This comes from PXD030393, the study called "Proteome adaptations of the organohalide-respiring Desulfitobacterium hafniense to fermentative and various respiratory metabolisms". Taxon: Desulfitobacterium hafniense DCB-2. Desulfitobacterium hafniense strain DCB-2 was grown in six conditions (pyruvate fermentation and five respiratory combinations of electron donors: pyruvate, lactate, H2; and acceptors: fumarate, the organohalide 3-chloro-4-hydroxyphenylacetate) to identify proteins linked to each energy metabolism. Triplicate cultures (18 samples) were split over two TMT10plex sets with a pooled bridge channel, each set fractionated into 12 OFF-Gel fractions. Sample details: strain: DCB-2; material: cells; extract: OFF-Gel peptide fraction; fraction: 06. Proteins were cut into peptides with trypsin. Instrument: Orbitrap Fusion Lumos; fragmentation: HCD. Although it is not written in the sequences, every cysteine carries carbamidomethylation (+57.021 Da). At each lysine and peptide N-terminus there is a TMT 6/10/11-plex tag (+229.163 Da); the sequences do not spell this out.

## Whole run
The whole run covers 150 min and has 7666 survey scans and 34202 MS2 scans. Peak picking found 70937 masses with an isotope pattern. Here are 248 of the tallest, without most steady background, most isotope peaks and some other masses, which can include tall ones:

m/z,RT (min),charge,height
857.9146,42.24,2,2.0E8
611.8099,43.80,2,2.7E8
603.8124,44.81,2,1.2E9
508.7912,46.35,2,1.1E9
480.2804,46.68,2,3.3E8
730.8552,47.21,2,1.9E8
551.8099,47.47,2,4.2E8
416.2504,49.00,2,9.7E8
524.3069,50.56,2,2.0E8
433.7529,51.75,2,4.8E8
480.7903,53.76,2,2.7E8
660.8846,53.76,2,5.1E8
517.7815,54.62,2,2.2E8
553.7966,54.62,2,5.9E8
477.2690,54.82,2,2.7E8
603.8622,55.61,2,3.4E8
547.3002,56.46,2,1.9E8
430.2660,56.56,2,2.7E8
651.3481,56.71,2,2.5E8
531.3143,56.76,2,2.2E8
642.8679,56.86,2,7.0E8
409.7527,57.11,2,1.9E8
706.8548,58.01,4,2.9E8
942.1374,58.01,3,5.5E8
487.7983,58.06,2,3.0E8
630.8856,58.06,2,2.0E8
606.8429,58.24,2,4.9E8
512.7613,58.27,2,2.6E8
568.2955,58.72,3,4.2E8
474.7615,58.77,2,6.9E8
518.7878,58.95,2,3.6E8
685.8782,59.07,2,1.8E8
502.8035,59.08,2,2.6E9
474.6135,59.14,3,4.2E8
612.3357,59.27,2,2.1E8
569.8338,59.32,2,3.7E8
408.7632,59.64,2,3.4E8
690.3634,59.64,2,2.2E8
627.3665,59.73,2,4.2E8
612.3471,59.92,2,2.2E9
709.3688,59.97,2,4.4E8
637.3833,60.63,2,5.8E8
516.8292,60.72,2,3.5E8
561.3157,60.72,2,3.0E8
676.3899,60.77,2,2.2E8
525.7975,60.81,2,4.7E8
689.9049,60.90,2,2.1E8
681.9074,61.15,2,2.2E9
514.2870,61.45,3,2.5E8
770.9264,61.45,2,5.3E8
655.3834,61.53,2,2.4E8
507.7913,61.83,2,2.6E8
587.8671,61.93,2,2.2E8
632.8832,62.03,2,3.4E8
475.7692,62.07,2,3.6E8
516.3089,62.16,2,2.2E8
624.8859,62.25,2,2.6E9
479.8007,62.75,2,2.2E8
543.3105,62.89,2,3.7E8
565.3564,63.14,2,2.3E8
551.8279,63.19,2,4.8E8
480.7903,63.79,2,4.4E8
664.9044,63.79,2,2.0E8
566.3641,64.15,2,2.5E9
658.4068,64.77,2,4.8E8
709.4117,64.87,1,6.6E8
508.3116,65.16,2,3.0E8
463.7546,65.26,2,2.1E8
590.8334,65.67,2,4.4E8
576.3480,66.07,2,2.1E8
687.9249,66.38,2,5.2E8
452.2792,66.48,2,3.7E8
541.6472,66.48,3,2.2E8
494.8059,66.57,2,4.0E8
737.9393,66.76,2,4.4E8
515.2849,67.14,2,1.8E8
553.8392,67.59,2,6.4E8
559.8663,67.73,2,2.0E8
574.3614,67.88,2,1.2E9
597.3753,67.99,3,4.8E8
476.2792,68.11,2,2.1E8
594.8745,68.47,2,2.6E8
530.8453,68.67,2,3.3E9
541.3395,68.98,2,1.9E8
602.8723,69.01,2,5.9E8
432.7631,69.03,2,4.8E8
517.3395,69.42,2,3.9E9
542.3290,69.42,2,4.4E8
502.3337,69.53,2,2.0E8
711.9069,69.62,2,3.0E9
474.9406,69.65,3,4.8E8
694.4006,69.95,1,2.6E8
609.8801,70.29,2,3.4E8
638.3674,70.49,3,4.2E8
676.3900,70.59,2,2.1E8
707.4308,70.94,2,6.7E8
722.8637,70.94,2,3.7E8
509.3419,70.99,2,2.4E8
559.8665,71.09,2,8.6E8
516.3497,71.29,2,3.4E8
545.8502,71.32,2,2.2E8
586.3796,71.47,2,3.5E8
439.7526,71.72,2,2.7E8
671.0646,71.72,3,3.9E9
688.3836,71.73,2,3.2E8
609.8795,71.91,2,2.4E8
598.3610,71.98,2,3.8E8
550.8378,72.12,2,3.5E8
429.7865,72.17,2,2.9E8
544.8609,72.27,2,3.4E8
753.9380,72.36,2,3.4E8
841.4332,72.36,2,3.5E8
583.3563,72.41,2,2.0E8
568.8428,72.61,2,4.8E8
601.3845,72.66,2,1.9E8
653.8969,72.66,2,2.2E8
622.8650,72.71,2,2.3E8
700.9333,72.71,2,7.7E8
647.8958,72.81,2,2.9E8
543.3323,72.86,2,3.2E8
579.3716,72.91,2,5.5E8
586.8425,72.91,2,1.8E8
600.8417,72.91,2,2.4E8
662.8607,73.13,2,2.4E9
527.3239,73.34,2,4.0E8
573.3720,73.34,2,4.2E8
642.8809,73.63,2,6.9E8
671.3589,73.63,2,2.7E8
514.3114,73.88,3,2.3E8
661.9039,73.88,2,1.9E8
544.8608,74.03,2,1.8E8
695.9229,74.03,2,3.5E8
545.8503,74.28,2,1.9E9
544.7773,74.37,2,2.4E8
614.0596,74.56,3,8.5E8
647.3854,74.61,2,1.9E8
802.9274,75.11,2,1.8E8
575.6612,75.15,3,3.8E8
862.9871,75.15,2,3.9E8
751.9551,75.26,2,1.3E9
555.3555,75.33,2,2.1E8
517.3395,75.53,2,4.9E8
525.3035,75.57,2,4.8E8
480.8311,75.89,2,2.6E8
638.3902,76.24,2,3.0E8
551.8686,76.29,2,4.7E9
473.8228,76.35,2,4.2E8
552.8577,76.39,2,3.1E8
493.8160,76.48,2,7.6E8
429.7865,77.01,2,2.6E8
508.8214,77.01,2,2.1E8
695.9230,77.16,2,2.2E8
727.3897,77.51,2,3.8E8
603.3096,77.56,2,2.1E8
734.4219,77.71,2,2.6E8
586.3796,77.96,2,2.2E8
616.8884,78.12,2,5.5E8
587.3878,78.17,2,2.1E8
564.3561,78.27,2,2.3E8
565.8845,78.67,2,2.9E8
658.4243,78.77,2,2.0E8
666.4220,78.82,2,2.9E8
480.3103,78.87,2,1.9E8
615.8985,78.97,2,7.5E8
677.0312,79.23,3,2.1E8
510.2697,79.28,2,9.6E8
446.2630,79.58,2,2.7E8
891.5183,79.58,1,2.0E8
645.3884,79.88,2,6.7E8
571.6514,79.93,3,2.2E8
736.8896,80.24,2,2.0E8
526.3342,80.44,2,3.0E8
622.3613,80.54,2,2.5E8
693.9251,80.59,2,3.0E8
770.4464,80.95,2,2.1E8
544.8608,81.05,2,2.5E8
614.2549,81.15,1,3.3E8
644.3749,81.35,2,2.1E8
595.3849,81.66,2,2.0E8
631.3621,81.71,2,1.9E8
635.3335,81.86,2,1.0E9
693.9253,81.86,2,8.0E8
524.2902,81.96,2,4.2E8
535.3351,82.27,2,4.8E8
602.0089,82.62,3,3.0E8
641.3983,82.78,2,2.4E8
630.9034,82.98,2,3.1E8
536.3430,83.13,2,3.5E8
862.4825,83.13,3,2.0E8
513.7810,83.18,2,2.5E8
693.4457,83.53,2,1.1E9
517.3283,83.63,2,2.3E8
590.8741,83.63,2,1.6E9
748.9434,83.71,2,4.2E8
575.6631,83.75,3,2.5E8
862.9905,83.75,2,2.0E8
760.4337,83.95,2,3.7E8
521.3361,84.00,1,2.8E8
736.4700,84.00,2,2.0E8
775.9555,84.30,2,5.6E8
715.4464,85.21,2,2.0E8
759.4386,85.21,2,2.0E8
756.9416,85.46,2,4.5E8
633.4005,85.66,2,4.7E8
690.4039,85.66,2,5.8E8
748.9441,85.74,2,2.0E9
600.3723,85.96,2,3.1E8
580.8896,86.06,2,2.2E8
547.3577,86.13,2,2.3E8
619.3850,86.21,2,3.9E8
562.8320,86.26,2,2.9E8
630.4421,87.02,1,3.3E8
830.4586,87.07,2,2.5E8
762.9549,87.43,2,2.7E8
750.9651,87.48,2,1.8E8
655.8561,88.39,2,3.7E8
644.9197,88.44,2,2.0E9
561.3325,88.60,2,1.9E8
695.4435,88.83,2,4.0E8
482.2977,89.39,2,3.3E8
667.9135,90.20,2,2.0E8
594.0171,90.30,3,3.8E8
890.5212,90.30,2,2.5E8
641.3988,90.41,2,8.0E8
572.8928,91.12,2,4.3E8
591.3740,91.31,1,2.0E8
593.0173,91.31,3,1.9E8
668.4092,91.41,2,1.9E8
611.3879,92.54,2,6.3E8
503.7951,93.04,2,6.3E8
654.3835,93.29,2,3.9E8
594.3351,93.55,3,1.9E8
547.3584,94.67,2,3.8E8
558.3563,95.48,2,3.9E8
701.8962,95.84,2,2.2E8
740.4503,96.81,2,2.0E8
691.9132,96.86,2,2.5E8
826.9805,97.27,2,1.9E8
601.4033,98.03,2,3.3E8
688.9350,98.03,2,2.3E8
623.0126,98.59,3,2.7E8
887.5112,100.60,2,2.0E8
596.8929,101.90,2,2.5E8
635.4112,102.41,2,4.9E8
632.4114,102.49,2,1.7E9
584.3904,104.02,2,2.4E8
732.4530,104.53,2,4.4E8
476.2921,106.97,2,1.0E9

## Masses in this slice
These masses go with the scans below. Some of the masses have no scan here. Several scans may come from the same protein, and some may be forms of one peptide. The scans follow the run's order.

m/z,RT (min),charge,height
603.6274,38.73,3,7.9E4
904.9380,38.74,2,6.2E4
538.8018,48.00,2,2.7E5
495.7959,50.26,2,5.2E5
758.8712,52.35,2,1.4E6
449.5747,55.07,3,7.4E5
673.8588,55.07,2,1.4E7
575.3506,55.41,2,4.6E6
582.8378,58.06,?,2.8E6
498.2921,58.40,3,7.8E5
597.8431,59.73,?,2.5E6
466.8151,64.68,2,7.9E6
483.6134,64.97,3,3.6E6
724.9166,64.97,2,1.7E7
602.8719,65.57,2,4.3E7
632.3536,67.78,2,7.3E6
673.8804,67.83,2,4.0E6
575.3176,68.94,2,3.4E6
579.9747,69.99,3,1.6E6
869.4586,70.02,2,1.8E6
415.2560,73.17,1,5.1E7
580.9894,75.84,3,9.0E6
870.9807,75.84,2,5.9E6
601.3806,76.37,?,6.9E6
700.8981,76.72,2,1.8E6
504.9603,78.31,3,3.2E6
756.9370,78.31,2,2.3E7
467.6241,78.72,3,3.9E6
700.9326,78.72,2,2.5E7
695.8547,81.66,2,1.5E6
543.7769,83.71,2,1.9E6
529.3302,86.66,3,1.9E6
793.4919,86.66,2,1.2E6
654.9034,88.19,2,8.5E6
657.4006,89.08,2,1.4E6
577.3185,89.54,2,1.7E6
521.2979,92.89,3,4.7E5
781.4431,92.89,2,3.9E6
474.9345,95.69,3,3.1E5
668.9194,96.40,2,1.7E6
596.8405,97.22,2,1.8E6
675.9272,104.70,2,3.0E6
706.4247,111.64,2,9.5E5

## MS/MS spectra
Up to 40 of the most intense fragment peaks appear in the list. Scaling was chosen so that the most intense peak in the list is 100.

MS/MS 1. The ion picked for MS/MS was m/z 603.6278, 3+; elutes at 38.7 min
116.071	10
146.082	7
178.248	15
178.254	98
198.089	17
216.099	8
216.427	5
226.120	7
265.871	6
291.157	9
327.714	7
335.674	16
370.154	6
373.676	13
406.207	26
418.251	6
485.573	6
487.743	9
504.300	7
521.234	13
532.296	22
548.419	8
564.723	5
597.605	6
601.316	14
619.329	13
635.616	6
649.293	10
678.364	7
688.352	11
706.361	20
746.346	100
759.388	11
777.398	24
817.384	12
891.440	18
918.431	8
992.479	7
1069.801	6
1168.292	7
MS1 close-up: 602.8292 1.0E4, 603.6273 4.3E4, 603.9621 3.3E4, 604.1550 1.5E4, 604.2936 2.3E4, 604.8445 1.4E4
Peak assignments:
198.09 → internal NT-H2O
216.10 → internal NT
226.12 → internal PQ
373.68 → y7²⁺
406.21 → y4
418.25 → b2
504.30 → a3
521.23 → y5
532.30 → b3
601.32 → b4-H2O
619.33 → b4
649.29 → y6
678.36 → a5
688.35 → b5-H2O
706.36 → b5
746.35 → y7
759.39 → b6-H2O
777.40 → b6
817.38 → y8
891.44 → b7
918.43 → y9
Best match: TSNSSANTAPQDSGSR
Confidence: 0.99

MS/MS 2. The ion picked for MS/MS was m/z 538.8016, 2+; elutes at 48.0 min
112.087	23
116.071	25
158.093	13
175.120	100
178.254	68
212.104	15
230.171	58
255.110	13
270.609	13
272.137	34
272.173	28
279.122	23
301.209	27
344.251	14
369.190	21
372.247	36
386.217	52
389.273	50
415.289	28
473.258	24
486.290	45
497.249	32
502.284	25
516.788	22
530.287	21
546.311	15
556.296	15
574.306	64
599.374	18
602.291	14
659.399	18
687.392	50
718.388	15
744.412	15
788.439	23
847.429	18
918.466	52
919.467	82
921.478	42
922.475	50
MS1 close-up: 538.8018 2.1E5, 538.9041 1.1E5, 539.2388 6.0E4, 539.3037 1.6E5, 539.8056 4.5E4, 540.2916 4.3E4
Peak assignments:
112.09 → immonium R-NH3
158.09 → y1-NH3
175.12 → y1
230.17 → whole tag
272.14 → y2-NH3
473.26 → b2
530.29 → prec-NH3²⁺
546.31 → a3
556.30 → b3-H2O
574.31 → b3
659.40 → a4
687.39 → b4
718.39 → y6
788.44 → b5
Best match: ENTLTNR
Confidence: 0.99

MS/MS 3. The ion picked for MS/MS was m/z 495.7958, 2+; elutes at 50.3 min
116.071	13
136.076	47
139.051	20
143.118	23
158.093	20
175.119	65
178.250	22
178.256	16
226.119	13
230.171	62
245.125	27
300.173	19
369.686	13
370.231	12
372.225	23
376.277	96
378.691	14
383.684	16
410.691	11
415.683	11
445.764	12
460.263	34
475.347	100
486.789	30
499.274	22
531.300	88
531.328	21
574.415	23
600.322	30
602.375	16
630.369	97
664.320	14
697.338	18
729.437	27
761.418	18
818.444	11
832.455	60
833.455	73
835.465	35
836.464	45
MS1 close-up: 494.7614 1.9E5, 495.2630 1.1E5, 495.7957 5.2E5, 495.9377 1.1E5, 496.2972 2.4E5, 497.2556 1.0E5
Peak assignments:
158.09 → y1-NH3
175.12 → y1
230.17 → whole tag
245.13 → y2-NH3
460.26 → b2
486.79 → prec-H2O²⁺
531.30 → b3
531.33 → y5
602.38 → a4
630.37 → b4
729.44 → b5
Best match: TEAVVSR
Confidence: 0.98

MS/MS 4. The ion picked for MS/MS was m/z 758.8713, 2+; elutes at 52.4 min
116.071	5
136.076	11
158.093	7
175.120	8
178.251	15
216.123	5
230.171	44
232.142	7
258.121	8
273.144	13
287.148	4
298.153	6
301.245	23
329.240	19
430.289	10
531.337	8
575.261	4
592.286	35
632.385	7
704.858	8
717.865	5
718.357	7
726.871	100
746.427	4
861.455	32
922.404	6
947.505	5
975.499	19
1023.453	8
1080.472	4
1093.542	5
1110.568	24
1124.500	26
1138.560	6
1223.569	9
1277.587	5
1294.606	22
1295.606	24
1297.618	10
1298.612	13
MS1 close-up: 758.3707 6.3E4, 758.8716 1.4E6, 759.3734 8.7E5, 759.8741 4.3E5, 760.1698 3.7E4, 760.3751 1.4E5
Peak assignments:
136.08 → immonium Y
158.09 → y1-NH3
175.12 → y1
230.17 → whole tag
232.14 → y2
301.25 → a1
329.24 → b1
430.29 → b2
531.34 → b3
592.29 → y5-CH4SO
632.39 → b4
726.87 → prec-CH4SO²⁺
746.43 → b5
861.46 → b6
922.40 → y8-CH4SO
947.51 → a7
975.50 → b7
1023.45 → y9-CH4SO
1110.57 → a8
1124.50 → y10-CH4SO
1138.56 → b8
Best match: VTTTNDNYM[Oxidation]GR
Confidence: 0.99

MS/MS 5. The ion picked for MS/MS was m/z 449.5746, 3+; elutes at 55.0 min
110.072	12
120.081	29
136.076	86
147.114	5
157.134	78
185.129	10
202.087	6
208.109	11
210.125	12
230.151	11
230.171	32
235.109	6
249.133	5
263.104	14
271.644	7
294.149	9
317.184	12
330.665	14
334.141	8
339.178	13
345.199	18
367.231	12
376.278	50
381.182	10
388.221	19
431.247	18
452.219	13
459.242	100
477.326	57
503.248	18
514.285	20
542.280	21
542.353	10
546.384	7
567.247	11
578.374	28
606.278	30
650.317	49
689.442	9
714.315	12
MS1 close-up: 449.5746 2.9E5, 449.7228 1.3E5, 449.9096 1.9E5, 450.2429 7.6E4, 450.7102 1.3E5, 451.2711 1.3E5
Peak assignments:
136.08 → immonium Y
230.17 → whole tag
345.20 → b1
376.28 → y1
431.25 → a2
459.24 → b2
477.33 → y2
542.28 → b3-CH4SO
578.37 → y3
606.28 → b3
Best match: DNM[Oxidation]YTTK
Confidence: 0.99

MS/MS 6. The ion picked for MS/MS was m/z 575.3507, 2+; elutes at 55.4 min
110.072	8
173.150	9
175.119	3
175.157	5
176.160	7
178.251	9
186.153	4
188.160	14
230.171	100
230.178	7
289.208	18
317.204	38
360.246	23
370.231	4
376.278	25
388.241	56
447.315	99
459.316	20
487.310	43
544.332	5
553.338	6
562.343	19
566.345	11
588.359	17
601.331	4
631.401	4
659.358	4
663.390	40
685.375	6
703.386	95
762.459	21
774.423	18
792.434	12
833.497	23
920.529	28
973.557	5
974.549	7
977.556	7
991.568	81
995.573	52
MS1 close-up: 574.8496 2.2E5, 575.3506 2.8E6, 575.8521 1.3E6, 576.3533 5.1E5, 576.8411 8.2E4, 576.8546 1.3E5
Peak assignments:
230.17 → whole tag
289.21 → a1
317.20 → b1
360.25 → a2
370.23 → b2-H2O
376.28 → y1
388.24 → b2
447.32 → y2
459.32 → a3
487.31 → b3
544.33 → y3-H2O
562.34 → y3
566.35 → prec-H2O²⁺
588.36 → b4
663.39 → y4
685.38 → b5-H2O
703.39 → b5
762.46 → y5
774.42 → b6
833.50 → y6
Best match: SAVTDAK
Confidence: 0.99

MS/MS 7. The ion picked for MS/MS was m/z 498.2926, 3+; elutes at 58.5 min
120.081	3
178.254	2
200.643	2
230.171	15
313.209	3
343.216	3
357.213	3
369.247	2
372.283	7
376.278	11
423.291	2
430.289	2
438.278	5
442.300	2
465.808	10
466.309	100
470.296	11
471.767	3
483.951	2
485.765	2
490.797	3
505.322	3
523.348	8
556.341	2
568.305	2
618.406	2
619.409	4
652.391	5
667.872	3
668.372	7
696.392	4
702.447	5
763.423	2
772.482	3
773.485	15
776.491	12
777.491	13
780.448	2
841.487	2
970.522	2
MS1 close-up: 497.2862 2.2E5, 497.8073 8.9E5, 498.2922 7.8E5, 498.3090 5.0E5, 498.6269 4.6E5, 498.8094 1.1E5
Peak assignments:
120.08 → immonium F
230.17 → whole tag
357.21 → b4²⁺
376.28 → y1
470.30 → b2-NH3
485.77 → b6²⁺
523.35 → y2
652.39 → y3
696.39 → b4-NH3
763.42 → y4-NH3
780.45 → y4
841.49 → b5
970.52 → b6
Best match: RTPEQEFK
Confidence: 0.99

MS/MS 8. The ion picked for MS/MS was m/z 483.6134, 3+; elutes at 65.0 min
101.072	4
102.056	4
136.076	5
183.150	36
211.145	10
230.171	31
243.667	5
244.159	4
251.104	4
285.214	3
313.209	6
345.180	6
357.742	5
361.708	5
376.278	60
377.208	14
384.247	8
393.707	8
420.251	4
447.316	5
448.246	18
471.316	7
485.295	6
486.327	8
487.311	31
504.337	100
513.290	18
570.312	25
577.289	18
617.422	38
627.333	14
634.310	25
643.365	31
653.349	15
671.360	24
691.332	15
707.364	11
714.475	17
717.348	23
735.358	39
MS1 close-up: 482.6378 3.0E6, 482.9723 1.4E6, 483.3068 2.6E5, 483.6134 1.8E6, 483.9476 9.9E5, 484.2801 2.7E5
Peak assignments:
101.07 → immonium Q
102.06 → immonium E
183.15 → internal PL-CO
211.15 → internal PL
230.17 → whole tag
244.16 → y2-NH3²⁺
357.74 → y4²⁺
376.28 → y1
377.21 → b1
384.25 → b2-CH4SO
420.25 → a2
448.25 → b2
486.33 → y2-H2O
487.31 → y2-NH3
504.34 → y2
513.29 → b3-CH4SO
570.31 → b4-CH4SO
577.29 → b3
617.42 → y3
634.31 → b4
671.36 → b5-CH4SO
707.36 → a5
714.48 → y4
717.35 → b5-H2O
735.36 → b5
Best match: M[Oxidation]AEGTPLQK
Confidence: 0.99

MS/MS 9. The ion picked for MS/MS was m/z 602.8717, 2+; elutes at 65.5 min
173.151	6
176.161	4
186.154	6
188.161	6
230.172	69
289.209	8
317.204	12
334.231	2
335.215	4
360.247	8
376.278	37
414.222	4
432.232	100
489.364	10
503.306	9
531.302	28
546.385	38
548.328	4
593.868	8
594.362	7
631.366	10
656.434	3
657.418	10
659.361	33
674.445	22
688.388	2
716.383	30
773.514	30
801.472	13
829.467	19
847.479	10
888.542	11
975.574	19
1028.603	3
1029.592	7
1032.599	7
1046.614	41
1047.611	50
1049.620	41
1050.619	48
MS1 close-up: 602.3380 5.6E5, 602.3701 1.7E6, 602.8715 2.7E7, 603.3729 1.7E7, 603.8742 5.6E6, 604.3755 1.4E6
Peak assignments:
230.17 → whole tag
289.21 → a1
317.20 → b1
376.28 → y1
414.22 → b2-H2O
432.23 → b2
489.36 → y2
503.31 → a3
531.30 → b3
546.39 → y3
593.87 → prec-H2O²⁺
594.36 → prec-NH3²⁺
631.37 → a4
656.43 → y4-H2O
657.42 → y4-NH3
659.36 → b4
674.45 → y4
688.39 → a5
716.38 → b5
773.51 → y5
801.47 → a6
829.47 → b6
888.54 → y6
Best match: SDVQGLK
Confidence: 0.99

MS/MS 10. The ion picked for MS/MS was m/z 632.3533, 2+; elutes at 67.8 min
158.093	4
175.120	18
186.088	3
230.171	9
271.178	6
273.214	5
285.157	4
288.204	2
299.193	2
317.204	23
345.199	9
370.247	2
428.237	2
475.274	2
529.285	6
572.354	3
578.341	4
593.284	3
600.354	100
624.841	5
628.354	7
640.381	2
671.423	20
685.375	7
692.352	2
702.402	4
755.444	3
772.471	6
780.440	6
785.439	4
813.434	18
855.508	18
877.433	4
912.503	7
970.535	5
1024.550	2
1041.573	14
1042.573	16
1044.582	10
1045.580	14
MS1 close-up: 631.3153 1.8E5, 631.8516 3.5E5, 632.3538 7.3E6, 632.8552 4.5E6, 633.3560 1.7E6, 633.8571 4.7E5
Peak assignments:
158.09 → y1-NH3
175.12 → y1
230.17 → whole tag
271.18 → y2-NH3
285.16 → internal VGQ
288.20 → y2
317.20 → a1
345.20 → b1
370.25 → y3-NH3
428.24 → b2-CH4SO
529.29 → b3-CH4SO
572.35 → y5
593.28 → b3
600.35 → prec-CH4SO²⁺
628.35 → b4-CH4SO
671.42 → y6
685.38 → b5-CH4SO
692.35 → b4
755.44 → y7-NH3
772.47 → y7
813.43 → b6-CH4SO
855.51 → y8-CH4SO
877.43 → b6
912.50 → b7-CH4SO
Best match: DM[Oxidation]TVGQVLR
Confidence: 0.99

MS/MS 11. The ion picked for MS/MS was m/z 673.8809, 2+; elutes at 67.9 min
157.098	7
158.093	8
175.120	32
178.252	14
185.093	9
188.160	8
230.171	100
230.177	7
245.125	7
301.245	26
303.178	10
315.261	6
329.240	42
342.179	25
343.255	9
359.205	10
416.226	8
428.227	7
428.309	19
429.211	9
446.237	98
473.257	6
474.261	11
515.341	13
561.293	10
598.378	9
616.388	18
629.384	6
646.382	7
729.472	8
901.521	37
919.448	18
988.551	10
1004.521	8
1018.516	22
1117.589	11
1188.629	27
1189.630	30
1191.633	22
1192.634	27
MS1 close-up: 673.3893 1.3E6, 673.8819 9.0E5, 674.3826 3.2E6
Peak assignments:
157.10 → internal SP-CO
158.09 → y1-NH3
175.12 → y1
185.09 → internal SP
230.17 → whole tag
245.13 → y2-NH3
301.25 → a1
329.24 → b1
342.18 → y3-NH3
359.21 → y3
428.23 → y4-H2O
428.31 → b2
429.21 → y4-NH3
446.24 → y4
515.34 → b3
598.38 → b4-H2O
616.39 → b4
729.47 → b5
901.52 → b7
919.45 → y9
988.55 → b8
1018.52 → y10
Best match: VVSTLGDSPSR
Confidence: 0.99

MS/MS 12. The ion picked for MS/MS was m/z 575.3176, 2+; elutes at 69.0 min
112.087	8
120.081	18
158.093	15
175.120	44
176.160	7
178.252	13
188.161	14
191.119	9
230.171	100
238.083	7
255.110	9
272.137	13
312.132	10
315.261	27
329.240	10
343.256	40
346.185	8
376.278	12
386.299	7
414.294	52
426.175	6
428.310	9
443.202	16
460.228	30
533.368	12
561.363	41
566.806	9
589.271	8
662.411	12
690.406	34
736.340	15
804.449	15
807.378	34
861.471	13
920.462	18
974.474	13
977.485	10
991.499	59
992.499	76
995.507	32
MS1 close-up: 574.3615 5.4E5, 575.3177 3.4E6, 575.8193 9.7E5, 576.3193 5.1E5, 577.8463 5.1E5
Peak assignments:
112.09 → immonium R-NH3
120.08 → immonium F
158.09 → y1-NH3
175.12 → y1
230.17 → whole tag
272.14 → y2-NH3
315.26 → a1
343.26 → b1
346.19 → y3
386.30 → a2
414.29 → b2
443.20 → y4-NH3
460.23 → y4
533.37 → a3
561.36 → b3
566.81 → prec-NH3²⁺
589.27 → y5
662.41 → a4
690.41 → b4
736.34 → y6
804.45 → b5
807.38 → y7
861.47 → b6
Best match: LAFENGNR
Confidence: 0.99

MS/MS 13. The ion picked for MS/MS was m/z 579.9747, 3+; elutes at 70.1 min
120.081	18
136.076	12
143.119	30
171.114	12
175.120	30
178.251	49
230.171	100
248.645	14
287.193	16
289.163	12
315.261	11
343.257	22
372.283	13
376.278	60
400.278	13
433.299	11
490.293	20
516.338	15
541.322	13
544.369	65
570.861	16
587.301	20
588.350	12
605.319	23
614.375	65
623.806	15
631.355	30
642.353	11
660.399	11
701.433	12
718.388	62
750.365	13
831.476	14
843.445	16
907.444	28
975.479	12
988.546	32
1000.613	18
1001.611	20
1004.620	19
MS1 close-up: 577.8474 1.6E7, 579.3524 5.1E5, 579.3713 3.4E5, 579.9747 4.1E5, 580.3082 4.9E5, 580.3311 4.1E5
Peak assignments:
175.12 → y1
230.17 → whole tag
315.26 → a1
343.26 → b1
490.29 → b2
541.32 → b3-CH4SO
605.32 → b3
631.36 → y5
718.39 → y6
831.48 → y7
843.45 → b6-CH4SO
907.44 → b6
Best match: IM[Oxidation]DTSNLSSQQLR
Confidence: 0.99

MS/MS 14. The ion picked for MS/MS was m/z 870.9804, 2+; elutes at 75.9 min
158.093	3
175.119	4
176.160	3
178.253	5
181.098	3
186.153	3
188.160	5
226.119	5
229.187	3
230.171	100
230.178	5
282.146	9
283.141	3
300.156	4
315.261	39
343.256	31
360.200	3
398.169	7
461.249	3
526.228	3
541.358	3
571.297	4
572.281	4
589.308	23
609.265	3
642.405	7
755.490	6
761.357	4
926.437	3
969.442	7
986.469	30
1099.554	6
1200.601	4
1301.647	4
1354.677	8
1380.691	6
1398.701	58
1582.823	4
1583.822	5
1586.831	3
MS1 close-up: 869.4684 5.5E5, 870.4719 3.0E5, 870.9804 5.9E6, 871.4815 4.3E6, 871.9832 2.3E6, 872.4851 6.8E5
Peak assignments:
158.09 → y1-NH3
175.12 → y1
226.12 → internal PQ
230.17 → whole tag
282.15 → internal PTT-H2O
283.14 → internal PQG
300.16 → internal PTT
315.26 → a1
343.26 → b1
360.20 → y3
398.17 → internal PQGD
461.25 → y4
526.23 → internal PQGDQ
541.36 → b3
571.30 → y5-H2O
572.28 → y5-NH3
589.31 → y5
642.41 → b4
755.49 → b5
761.36 → y7
969.44 → y9-NH3
986.47 → y9
1099.55 → y10
1200.60 → y11
1301.65 → y12
1380.69 → y13-H2O
1398.70 → y13
Best match: IPTTLPQGDQTQGR
Confidence: 0.99

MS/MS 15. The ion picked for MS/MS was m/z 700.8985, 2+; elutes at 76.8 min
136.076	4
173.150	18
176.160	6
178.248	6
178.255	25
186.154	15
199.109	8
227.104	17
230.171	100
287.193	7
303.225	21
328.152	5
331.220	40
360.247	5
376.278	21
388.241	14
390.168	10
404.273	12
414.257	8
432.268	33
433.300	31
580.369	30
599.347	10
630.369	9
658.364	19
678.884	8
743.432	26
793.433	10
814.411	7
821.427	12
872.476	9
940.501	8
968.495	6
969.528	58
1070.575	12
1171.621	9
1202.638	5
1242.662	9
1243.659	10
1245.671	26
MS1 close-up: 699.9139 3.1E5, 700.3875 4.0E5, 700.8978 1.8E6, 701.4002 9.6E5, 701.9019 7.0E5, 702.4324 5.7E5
Peak assignments:
136.08 → immonium Y
199.11 → internal TP
227.10 → internal PE
230.17 → whole tag
303.23 → a1
328.15 → internal TPE
331.22 → b1
376.28 → y1
390.17 → internal PEY
404.27 → a2
414.26 → b2-H2O
432.27 → b2
433.30 → y2
580.37 → y3
630.37 → a4
658.36 → b4
743.43 → y4
793.43 → a5
821.43 → b5
872.48 → y5
940.50 → a6
968.50 → b6
969.53 → y6
1070.58 → y7
Best match: TTPEYFGK
Confidence: 0.99

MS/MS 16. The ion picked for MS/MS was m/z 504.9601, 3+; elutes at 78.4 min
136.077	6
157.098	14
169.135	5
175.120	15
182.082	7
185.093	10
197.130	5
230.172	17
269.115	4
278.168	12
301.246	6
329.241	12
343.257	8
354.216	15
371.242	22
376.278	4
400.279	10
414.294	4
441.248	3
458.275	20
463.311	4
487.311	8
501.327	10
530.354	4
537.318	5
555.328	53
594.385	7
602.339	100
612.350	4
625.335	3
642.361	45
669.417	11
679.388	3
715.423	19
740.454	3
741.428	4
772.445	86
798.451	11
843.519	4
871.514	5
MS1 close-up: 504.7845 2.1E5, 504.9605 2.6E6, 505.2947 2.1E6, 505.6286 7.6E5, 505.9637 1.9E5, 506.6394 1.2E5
Peak assignments:
157.10 → internal GV
169.14 → internal PV-CO
175.12 → y1
185.09 → internal SP
197.13 → internal PV
230.17 → whole tag
278.17 → y5²⁺
301.25 → a1
329.24 → b1
354.22 → y3-NH3
371.24 → y3
400.28 → b2
441.25 → y4-NH3
458.28 → y4
487.31 → b3
537.32 → y5-H2O
555.33 → y5
602.34 → b4
625.34 → y6-NH3
642.36 → y6
715.42 → b5
741.43 → y7
772.45 → b6
798.45 → y8
843.52 → a7
871.51 → b7
Best match: VASDLGVSPSPVR
Confidence: 0.99

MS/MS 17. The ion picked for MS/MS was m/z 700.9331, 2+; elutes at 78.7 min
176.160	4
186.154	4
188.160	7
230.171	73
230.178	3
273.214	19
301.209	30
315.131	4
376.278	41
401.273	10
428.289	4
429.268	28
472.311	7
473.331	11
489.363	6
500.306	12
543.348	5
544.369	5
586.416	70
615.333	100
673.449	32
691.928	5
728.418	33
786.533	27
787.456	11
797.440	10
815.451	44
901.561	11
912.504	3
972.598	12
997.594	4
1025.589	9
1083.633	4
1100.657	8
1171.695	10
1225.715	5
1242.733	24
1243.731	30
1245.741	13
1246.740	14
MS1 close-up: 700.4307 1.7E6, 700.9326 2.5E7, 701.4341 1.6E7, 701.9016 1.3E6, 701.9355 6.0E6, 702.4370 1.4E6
Peak assignments:
230.17 → whole tag
273.21 → a1
301.21 → b1
315.13 → internal QAD
376.28 → y1
401.27 → a2
429.27 → b2
472.31 → a3
489.36 → y2
500.31 → b3
586.42 → y3
615.33 → b4
673.45 → y4
691.93 → prec-H2O²⁺
728.42 → b5
786.53 → y5
787.46 → a6
797.44 → b6-H2O
815.45 → b6
901.56 → y6
912.50 → b7
972.60 → y7
997.59 → a8
1025.59 → b8
1083.63 → y8-NH3
1100.66 → y8
Best match: AQADLSPLK
Confidence: 0.99

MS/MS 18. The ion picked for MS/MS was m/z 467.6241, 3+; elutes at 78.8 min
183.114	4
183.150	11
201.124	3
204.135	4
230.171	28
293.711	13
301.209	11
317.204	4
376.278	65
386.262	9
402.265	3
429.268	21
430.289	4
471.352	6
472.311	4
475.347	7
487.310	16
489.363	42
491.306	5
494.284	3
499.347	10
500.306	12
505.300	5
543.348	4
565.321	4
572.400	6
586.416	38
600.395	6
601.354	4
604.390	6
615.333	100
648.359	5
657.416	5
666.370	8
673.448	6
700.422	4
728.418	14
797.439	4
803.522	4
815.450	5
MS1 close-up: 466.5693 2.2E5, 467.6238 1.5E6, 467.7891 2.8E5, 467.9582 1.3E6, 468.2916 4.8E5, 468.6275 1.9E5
The same neutral mass as scan 17, at another charge and at about the same time. Shared peaks include scan 17's b3, b4, b5, b6, y1, y2, y3 and y4.
Peak assignments:
183.11 → internal LS-H2O
201.12 → internal LS
230.17 → whole tag
293.71 → y3²⁺
301.21 → b1
376.28 → y1
429.27 → b2
471.35 → y2-H2O
472.31 → a3
489.36 → y2
500.31 → b3
586.42 → y3
615.33 → b4
673.45 → y4
700.42 → a5
728.42 → b5
797.44 → b6-H2O
815.45 → b6
Best match: AQADLSPLK
Confidence: 0.99

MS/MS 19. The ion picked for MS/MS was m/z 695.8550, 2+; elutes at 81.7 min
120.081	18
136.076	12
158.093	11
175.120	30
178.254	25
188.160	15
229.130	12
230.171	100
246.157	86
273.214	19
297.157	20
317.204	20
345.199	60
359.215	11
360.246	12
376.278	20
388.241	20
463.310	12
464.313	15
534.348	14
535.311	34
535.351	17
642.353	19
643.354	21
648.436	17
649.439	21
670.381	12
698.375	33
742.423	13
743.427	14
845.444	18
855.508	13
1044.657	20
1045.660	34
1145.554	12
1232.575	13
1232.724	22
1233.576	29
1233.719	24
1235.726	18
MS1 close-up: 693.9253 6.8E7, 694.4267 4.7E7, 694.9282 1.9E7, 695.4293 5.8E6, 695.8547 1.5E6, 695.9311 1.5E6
Peak assignments:
120.08 → immonium F
136.08 → immonium Y
158.09 → y1-NH3
175.12 → y1
229.13 → y2-NH3
230.17 → whole tag
246.16 → y2
317.20 → b1
360.25 → a2
388.24 → b2
535.31 → b3
670.38 → a4
698.38 → b4
845.44 → b5
1145.55 → b8
Best match: SAFYFANDAR
Confidence: 0.99

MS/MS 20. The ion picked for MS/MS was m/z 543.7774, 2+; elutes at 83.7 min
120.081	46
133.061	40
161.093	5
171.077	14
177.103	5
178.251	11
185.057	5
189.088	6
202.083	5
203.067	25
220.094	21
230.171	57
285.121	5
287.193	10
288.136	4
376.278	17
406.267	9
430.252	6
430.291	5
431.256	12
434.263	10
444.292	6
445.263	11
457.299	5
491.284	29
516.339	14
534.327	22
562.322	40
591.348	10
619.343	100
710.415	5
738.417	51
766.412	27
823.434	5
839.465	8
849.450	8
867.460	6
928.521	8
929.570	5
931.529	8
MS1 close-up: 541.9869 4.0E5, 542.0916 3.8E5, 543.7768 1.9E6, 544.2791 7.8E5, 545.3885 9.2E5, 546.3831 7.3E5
Peak assignments:
120.08 → immonium F
133.06 → y1
161.09 → internal TS-CO
171.08 → internal TS-H2O
189.09 → internal TS
202.08 → y2-H2O
203.07 → y2-NH3
220.09 → y2
230.17 → whole tag
287.19 → b1
406.27 → a2
434.26 → b2
491.28 → b3
534.33 → a4
562.32 → b4
591.35 → a5
619.34 → b5
738.42 → a6
766.41 → b6
839.47 → a7
849.45 → b7-H2O
867.46 → b7
Best match: GFGAGFTSN
Confidence: 0.99

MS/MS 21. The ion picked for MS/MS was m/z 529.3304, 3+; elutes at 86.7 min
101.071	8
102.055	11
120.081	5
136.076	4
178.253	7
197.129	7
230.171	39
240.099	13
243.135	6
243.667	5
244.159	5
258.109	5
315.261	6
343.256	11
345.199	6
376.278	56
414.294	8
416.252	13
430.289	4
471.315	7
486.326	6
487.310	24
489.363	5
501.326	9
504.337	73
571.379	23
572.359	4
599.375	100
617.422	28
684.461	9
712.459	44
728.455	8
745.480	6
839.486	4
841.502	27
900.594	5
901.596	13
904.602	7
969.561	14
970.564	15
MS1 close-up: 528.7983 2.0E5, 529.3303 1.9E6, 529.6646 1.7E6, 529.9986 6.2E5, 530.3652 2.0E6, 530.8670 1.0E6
Peak assignments:
101.07 → immonium Q
102.06 → immonium E
230.17 → whole tag
240.10 → internal EQ-H2O
243.14 → internal LE
244.16 → y2-NH3²⁺
258.11 → internal EQ
315.26 → a1
343.26 → b1
376.28 → y1
414.29 → b2
471.32 → b3
486.33 → y2-H2O
487.31 → y2-NH3
504.34 → y2
571.38 → a5
599.38 → b5
617.42 → y3
684.46 → a6
712.46 → b6
728.46 → y4-NH3
745.48 → y4
841.50 → b7
969.56 → b8
970.56 → b8+i
Best match: LAGGALEQIQK
Confidence: 0.99

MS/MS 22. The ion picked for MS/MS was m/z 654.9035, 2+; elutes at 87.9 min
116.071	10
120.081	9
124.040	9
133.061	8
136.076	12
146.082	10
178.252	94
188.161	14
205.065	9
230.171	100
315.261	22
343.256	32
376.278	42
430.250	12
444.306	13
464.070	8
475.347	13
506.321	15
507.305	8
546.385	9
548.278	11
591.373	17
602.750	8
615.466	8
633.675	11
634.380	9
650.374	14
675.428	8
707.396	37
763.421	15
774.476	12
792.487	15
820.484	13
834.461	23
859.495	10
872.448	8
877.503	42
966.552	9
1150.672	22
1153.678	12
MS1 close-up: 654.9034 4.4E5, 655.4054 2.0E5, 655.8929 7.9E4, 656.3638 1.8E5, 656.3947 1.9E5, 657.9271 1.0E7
Peak assignments:
230.17 → whole tag
315.26 → a1
343.26 → b1
376.28 → y1
444.31 → b2
475.35 → y2
546.39 → y3
634.38 → b3
675.43 → y4
763.42 → b4
834.46 → b5
966.55 → y6
Best match: LTW[Trp->Kynurenin]EAVK
Confidence: 0.90

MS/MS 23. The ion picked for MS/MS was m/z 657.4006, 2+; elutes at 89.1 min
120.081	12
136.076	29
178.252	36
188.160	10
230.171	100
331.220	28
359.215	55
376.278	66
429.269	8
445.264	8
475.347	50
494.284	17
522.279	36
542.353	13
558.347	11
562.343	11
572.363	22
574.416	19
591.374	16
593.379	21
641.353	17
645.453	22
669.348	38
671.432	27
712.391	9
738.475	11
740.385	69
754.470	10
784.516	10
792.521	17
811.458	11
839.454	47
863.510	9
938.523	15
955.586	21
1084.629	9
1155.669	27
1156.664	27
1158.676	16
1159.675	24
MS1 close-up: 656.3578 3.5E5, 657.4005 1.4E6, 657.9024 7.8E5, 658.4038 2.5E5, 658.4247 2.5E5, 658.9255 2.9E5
Peak assignments:
120.08 → immonium F
136.08 → immonium Y
230.17 → whole tag
331.22 → a1
359.22 → b1
376.28 → y1
475.35 → y2
494.28 → a2
522.28 → b2
574.42 → y3
641.35 → a3
645.45 → y4
669.35 → b3
712.39 → a4
740.39 → b4
792.52 → y5
811.46 → a5
839.45 → b5
938.52 → b6
955.59 → y6
Best match: EYFAVVK
Confidence: 0.99

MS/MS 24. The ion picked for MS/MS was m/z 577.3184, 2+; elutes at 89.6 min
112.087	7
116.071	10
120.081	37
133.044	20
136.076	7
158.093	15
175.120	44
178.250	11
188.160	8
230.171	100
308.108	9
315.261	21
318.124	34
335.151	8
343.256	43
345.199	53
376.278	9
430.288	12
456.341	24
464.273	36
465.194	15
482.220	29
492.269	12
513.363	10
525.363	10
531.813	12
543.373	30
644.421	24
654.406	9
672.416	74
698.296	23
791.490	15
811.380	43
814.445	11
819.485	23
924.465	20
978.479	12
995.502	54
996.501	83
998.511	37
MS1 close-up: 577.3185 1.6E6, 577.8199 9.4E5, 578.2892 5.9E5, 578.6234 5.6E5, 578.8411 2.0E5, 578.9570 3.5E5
Peak assignments:
112.09 → immonium R-NH3
120.08 → immonium F
133.04 → immonium C(cam)
158.09 → y1-NH3
175.12 → y1
230.17 → whole tag
308.11 → internal FC
315.26 → a1
318.12 → y2-NH3
335.15 → y2
343.26 → b1
456.34 → b2
465.19 → y3-NH3
482.22 → y3
525.36 → b3-H2O
543.37 → b3
644.42 → a4
654.41 → b4-H2O
672.42 → b4
698.30 → y5
791.49 → a5
811.38 → y6
819.49 → b5
Best match: LLSEFCR
Confidence: 0.99

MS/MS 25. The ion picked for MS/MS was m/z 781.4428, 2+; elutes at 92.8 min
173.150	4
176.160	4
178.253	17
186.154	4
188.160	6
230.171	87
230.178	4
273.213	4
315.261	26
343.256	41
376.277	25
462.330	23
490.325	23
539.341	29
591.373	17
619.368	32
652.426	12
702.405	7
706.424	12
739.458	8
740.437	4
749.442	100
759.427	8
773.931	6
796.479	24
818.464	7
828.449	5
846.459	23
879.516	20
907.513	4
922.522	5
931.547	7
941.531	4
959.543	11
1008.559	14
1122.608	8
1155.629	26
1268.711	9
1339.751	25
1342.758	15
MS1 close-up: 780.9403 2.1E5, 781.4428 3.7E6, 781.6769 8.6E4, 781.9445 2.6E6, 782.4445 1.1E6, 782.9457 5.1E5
Peak assignments:
230.17 → whole tag
315.26 → a1
343.26 → b1
376.28 → y1
462.33 → a2
490.33 → b2
539.34 → y2
591.37 → a3
619.37 → b3
652.43 → y3
702.41 → b4-CH4SO
739.46 → y4
749.44 → prec-CH4SO²⁺
759.43 → b5-CH4SO
796.48 → y5
846.46 → b6-CH4SO
879.52 → y6-CH4SO
959.54 → b7-CH4SO
1008.56 → y7-CH4SO
1122.61 → b8-CH4SO
1155.63 → y8-CH4SO
Best match: LFEM[Oxidation]GSIYK
Confidence: 0.99

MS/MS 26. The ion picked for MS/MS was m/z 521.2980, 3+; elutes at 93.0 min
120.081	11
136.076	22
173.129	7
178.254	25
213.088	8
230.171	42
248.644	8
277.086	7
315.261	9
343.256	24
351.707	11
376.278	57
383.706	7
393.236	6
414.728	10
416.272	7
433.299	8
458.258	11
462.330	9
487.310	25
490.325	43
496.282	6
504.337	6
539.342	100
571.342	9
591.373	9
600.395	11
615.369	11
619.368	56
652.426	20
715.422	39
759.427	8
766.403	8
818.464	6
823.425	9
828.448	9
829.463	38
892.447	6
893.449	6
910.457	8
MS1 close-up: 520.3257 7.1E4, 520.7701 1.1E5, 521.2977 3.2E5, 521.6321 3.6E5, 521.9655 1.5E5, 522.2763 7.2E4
The same neutral mass as scan 25, in a different charge state and at about the same time. Recurring here: that scan's b1, b2, b3, y1, y2 and y3.
Peak assignments:
120.08 → immonium F
136.08 → immonium Y
230.17 → whole tag
277.09 → internal EM[Oxidation]
315.26 → a1
343.26 → b1
376.28 → y1
462.33 → a2
490.33 → b2
539.34 → y2
591.37 → a3
619.37 → b3
652.43 → y3
759.43 → b5-CH4SO
766.40 → b4
823.43 → b5
892.45 → b6-H2O
893.45 → b6-H2O+i
910.46 → b6
Best match: LFEM[Oxidation]GSIYK
Confidence: 0.99

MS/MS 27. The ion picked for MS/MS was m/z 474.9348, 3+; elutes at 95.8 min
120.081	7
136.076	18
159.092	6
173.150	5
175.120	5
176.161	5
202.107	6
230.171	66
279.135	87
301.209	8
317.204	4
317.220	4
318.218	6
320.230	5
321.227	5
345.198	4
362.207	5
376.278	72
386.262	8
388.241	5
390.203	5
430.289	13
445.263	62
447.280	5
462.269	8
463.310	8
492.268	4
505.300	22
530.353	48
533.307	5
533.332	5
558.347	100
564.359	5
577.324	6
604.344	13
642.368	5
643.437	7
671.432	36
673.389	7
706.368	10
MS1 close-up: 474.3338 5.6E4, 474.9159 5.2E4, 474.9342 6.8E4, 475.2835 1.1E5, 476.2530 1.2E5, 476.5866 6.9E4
Peak assignments:
175.12 → y1
230.17 → whole tag
317.20 → b1
430.29 → b2
462.27 → y4
533.31 → y5
577.32 → b3
604.34 → y6
642.37 → b4-CH4SO
706.37 → b4
Best match: SLM[Oxidation]ELAASISR
Confidence: 0.90

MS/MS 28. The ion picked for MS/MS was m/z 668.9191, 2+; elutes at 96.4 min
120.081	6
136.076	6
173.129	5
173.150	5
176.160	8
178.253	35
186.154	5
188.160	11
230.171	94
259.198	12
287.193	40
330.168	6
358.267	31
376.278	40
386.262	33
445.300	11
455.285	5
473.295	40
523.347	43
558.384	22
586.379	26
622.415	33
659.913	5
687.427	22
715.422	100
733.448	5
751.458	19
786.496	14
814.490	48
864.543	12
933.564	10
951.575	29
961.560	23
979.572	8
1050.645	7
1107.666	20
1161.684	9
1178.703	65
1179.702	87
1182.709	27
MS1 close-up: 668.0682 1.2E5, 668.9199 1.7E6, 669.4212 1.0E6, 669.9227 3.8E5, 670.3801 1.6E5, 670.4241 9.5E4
Peak assignments:
120.08 → immonium F
230.17 → whole tag
259.20 → a1
287.19 → b1
330.17 → internal SLE
358.27 → a2
376.28 → y1
386.26 → b2
445.30 → a3
455.29 → b3-H2O
473.30 → b3
523.35 → y2
558.38 → a4
586.38 → b4
622.42 → y3
659.91 → prec-H2O²⁺
687.43 → a5
715.42 → b5
733.45 → y4-H2O
751.46 → y4
786.50 → a6
814.49 → b6
864.54 → y5
933.56 → y6-H2O
951.58 → y6
961.56 → b7
1050.65 → y7
Best match: GVSLEVFK
Confidence: 0.99

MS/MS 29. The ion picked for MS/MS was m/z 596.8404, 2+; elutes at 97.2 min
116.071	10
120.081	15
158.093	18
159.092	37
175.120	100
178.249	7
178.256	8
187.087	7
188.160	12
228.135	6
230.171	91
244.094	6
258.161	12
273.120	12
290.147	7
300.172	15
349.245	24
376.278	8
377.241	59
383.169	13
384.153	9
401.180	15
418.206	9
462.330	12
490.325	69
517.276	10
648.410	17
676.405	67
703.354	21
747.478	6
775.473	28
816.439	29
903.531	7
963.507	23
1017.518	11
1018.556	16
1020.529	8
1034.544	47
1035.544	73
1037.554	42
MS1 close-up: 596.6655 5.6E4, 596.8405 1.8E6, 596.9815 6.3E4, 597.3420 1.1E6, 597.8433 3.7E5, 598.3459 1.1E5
Peak assignments:
120.08 → immonium F
158.09 → y1-NH3
159.09 → immonium W
175.12 → y1
228.14 → internal VQ
230.17 → whole tag
244.09 → internal QD
273.12 → y2-NH3
290.15 → y2
300.17 → internal LW
349.25 → a1
377.24 → b1
401.18 → y3-NH3
418.21 → y3
462.33 → a2
490.33 → b2
517.28 → y4
648.41 → a3
676.41 → b3
703.35 → y5
747.48 → a4
775.47 → b4
816.44 → y6
903.53 → b5
1018.56 → b6
Best match: FLWVQDR
Confidence: 0.99

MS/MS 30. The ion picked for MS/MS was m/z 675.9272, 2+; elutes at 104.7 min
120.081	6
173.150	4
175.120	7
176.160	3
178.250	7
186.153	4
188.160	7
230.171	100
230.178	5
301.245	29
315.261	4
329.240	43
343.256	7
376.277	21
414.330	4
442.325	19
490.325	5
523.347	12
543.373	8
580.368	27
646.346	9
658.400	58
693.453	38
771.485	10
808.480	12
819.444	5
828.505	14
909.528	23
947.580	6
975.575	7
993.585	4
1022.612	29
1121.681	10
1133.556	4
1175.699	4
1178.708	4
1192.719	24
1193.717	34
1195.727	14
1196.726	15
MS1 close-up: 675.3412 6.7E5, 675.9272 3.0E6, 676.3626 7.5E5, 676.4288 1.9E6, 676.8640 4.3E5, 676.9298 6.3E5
Peak assignments:
120.08 → immonium F
230.17 → whole tag
301.25 → a1
329.24 → b1
376.28 → y1
414.33 → a2
442.33 → b2
523.35 → y2
543.37 → b3
580.37 → y3
658.40 → b4
693.45 → y4
771.49 → b5
808.48 → y5
828.51 → b6
909.53 → y6
947.58 → a7
975.58 → b7
1022.61 → y7
Best match: VLTDLGFK
Confidence: 0.99

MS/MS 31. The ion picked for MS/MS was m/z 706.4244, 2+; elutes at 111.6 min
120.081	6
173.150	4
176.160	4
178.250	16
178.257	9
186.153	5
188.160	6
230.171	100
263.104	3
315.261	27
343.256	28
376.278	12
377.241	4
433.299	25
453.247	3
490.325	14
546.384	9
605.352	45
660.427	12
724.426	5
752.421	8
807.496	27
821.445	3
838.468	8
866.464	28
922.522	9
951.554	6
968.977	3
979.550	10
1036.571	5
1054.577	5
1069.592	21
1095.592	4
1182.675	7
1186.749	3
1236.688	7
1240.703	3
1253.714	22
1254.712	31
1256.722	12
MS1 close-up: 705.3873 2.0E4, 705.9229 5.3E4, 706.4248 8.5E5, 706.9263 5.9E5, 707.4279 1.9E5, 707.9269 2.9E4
Peak assignments:
120.08 → immonium F
230.17 → whole tag
263.10 → internal FD
315.26 → a1
343.26 → b1
376.28 → y1
433.30 → y2
490.33 → b2
546.38 → y3
605.35 → b3
660.43 → y4
724.43 → a4
752.42 → b4
807.50 → y5
838.47 → a5
866.46 → b5
922.52 → y6
951.55 → a6
979.55 → b6
1036.57 → b7
1069.59 → y7
Best match: IFDFNLGK
Confidence: 0.99

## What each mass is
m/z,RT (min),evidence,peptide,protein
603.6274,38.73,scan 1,TSNSSANTAPQDSGSR,DUF4349 domain-containing protein (B8FXE2)
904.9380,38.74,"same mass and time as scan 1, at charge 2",TSNSSANTAPQDSGSR,DUF4349 domain-containing protein (B8FXE2)
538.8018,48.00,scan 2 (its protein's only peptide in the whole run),ENTLTNR,Serine protease (B8G2H5) (rests on one peptide)
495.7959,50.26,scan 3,TEAVVSR,"Transcriptional regulator, GntR family (B8FRU3)"
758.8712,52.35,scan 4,VTTTNDNYM[Oxidation]GR,UDP-3-O-(3-hydroxymyristoyl)-like protein (B8FWK5)
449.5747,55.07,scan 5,DNM[Oxidation]YTTK,thrS
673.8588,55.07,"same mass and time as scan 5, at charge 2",DNM[Oxidation]YTTK,thrS
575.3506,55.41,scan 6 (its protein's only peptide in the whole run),SAVTDAK,Carboxymuconolactone decarboxylase (B8FPI6) (rests on one peptide)
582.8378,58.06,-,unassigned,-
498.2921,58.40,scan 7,RTPEQEFK,pheT
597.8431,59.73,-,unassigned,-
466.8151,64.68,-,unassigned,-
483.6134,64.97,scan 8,M[Oxidation]AEGTPLQK,Short-chain dehydrogenase/reductase SDR (B8G2K9)
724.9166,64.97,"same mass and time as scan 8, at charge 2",M[Oxidation]AEGTPLQK,Short-chain dehydrogenase/reductase SDR (B8G2K9)
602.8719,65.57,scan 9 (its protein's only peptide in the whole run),SDVQGLK,Uncharacterized protein (B8FY40) (rests on one peptide)
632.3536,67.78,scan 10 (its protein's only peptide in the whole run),DM[Oxidation]TVGQVLR,DUF1858 domain-containing protein (B8FT69) (rests on one peptide)
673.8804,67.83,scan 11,VVSTLGDSPSR,Deoxyguanosinetriphosphate triphosphohydrolase (B8FTY4)
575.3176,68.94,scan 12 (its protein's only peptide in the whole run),LAFENGNR,"Hydrolase, TatD family (B8FY32) (rests on one peptide)"
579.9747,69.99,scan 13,IM[Oxidation]DTSNLSSQQLR,Dhaf_4722
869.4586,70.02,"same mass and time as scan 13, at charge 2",IM[Oxidation]DTSNLSSQQLR,Dhaf_4722
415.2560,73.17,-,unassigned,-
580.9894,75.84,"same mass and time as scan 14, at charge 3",IPTTLPQGDQTQGR,pheT
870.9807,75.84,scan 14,IPTTLPQGDQTQGR,pheT
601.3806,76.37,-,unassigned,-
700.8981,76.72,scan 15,TTPEYFGK,Arylsulfotransferase (B8FZF6)
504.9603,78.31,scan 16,VASDLGVSPSPVR,"Transcriptional regulator, GntR family (B8FRU3)"
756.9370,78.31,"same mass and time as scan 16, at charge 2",VASDLGVSPSPVR,"Transcriptional regulator, GntR family (B8FRU3)"
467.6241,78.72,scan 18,AQADLSPLK,UDP-3-O-(3-hydroxymyristoyl)-like protein (B8FWK5)
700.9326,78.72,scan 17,AQADLSPLK,UDP-3-O-(3-hydroxymyristoyl)-like protein (B8FWK5)
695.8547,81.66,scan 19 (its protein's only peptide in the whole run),SAFYFANDAR,fdhD (rests on one peptide)
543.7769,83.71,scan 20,GFGAGFTSN,DUF4349 domain-containing protein (B8FXE2)
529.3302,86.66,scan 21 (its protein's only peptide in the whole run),LAGGALEQIQK,Histidinol-phosphatase (B8FT79) (rests on one peptide)
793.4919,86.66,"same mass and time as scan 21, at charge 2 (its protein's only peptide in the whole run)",LAGGALEQIQK,Histidinol-phosphatase (B8FT79) (rests on one peptide)
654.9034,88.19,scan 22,LTW[Trp->Kynurenin]EAVK,Uncharacterized protein (B8FWB4)
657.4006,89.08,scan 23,EYFAVVK,DUF218 domain-containing protein (B8G1S0)
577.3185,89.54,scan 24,LLSEFCR,Threonine aldolase (B8FZR7)
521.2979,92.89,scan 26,LFEM[Oxidation]GSIYK,pheT
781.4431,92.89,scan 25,LFEM[Oxidation]GSIYK,pheT
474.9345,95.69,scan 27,SLM[Oxidation]ELAASISR,thrS
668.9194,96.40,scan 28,GVSLEVFK,ABC transporter related (B8FWQ1)
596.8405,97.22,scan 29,FLWVQDR,Gamma-glutamyltransferase (B8FS95)
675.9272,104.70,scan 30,VLTDLGFK,Single-stranded-DNA-specific exonuclease RecJ (B8FQU1)
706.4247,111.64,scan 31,IFDFNLGK,Uncharacterized protein (B8G0S5)

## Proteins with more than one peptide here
- Scans 1 and 20: 2 peptides of DUF4349 domain-containing protein (Dhaf_2837, B8FXE2). These scans cover residues 117-138 of its 439 residues.
- Scans 3 and 16: 2 peptides of Transcriptional regulator, GntR family (Dhaf_2044, B8FRU3). These scans cover residues 41-53 and 71-77 of its 221 residues.
- Scans 4, 17 and 18: 2 peptides of UDP-3-O-(3-hydroxymyristoyl)-like protein (Dhaf_4502, B8FWK5). These scans cover residues 148-156 and 239-249 of its 322 residues.
- Scans 5 and 27: 2 peptides of Threonine--tRNA ligase (thrS, B8FZH0). These scans cover residues 20-30 and 315-321 of its 639 residues.
- Scans 7, 14, 25 and 26: 3 peptides of Phenylalanine--tRNA ligase beta subunit (pheT, B8G0L9). These scans cover residues 480-501 and 575-583 of its 801 residues.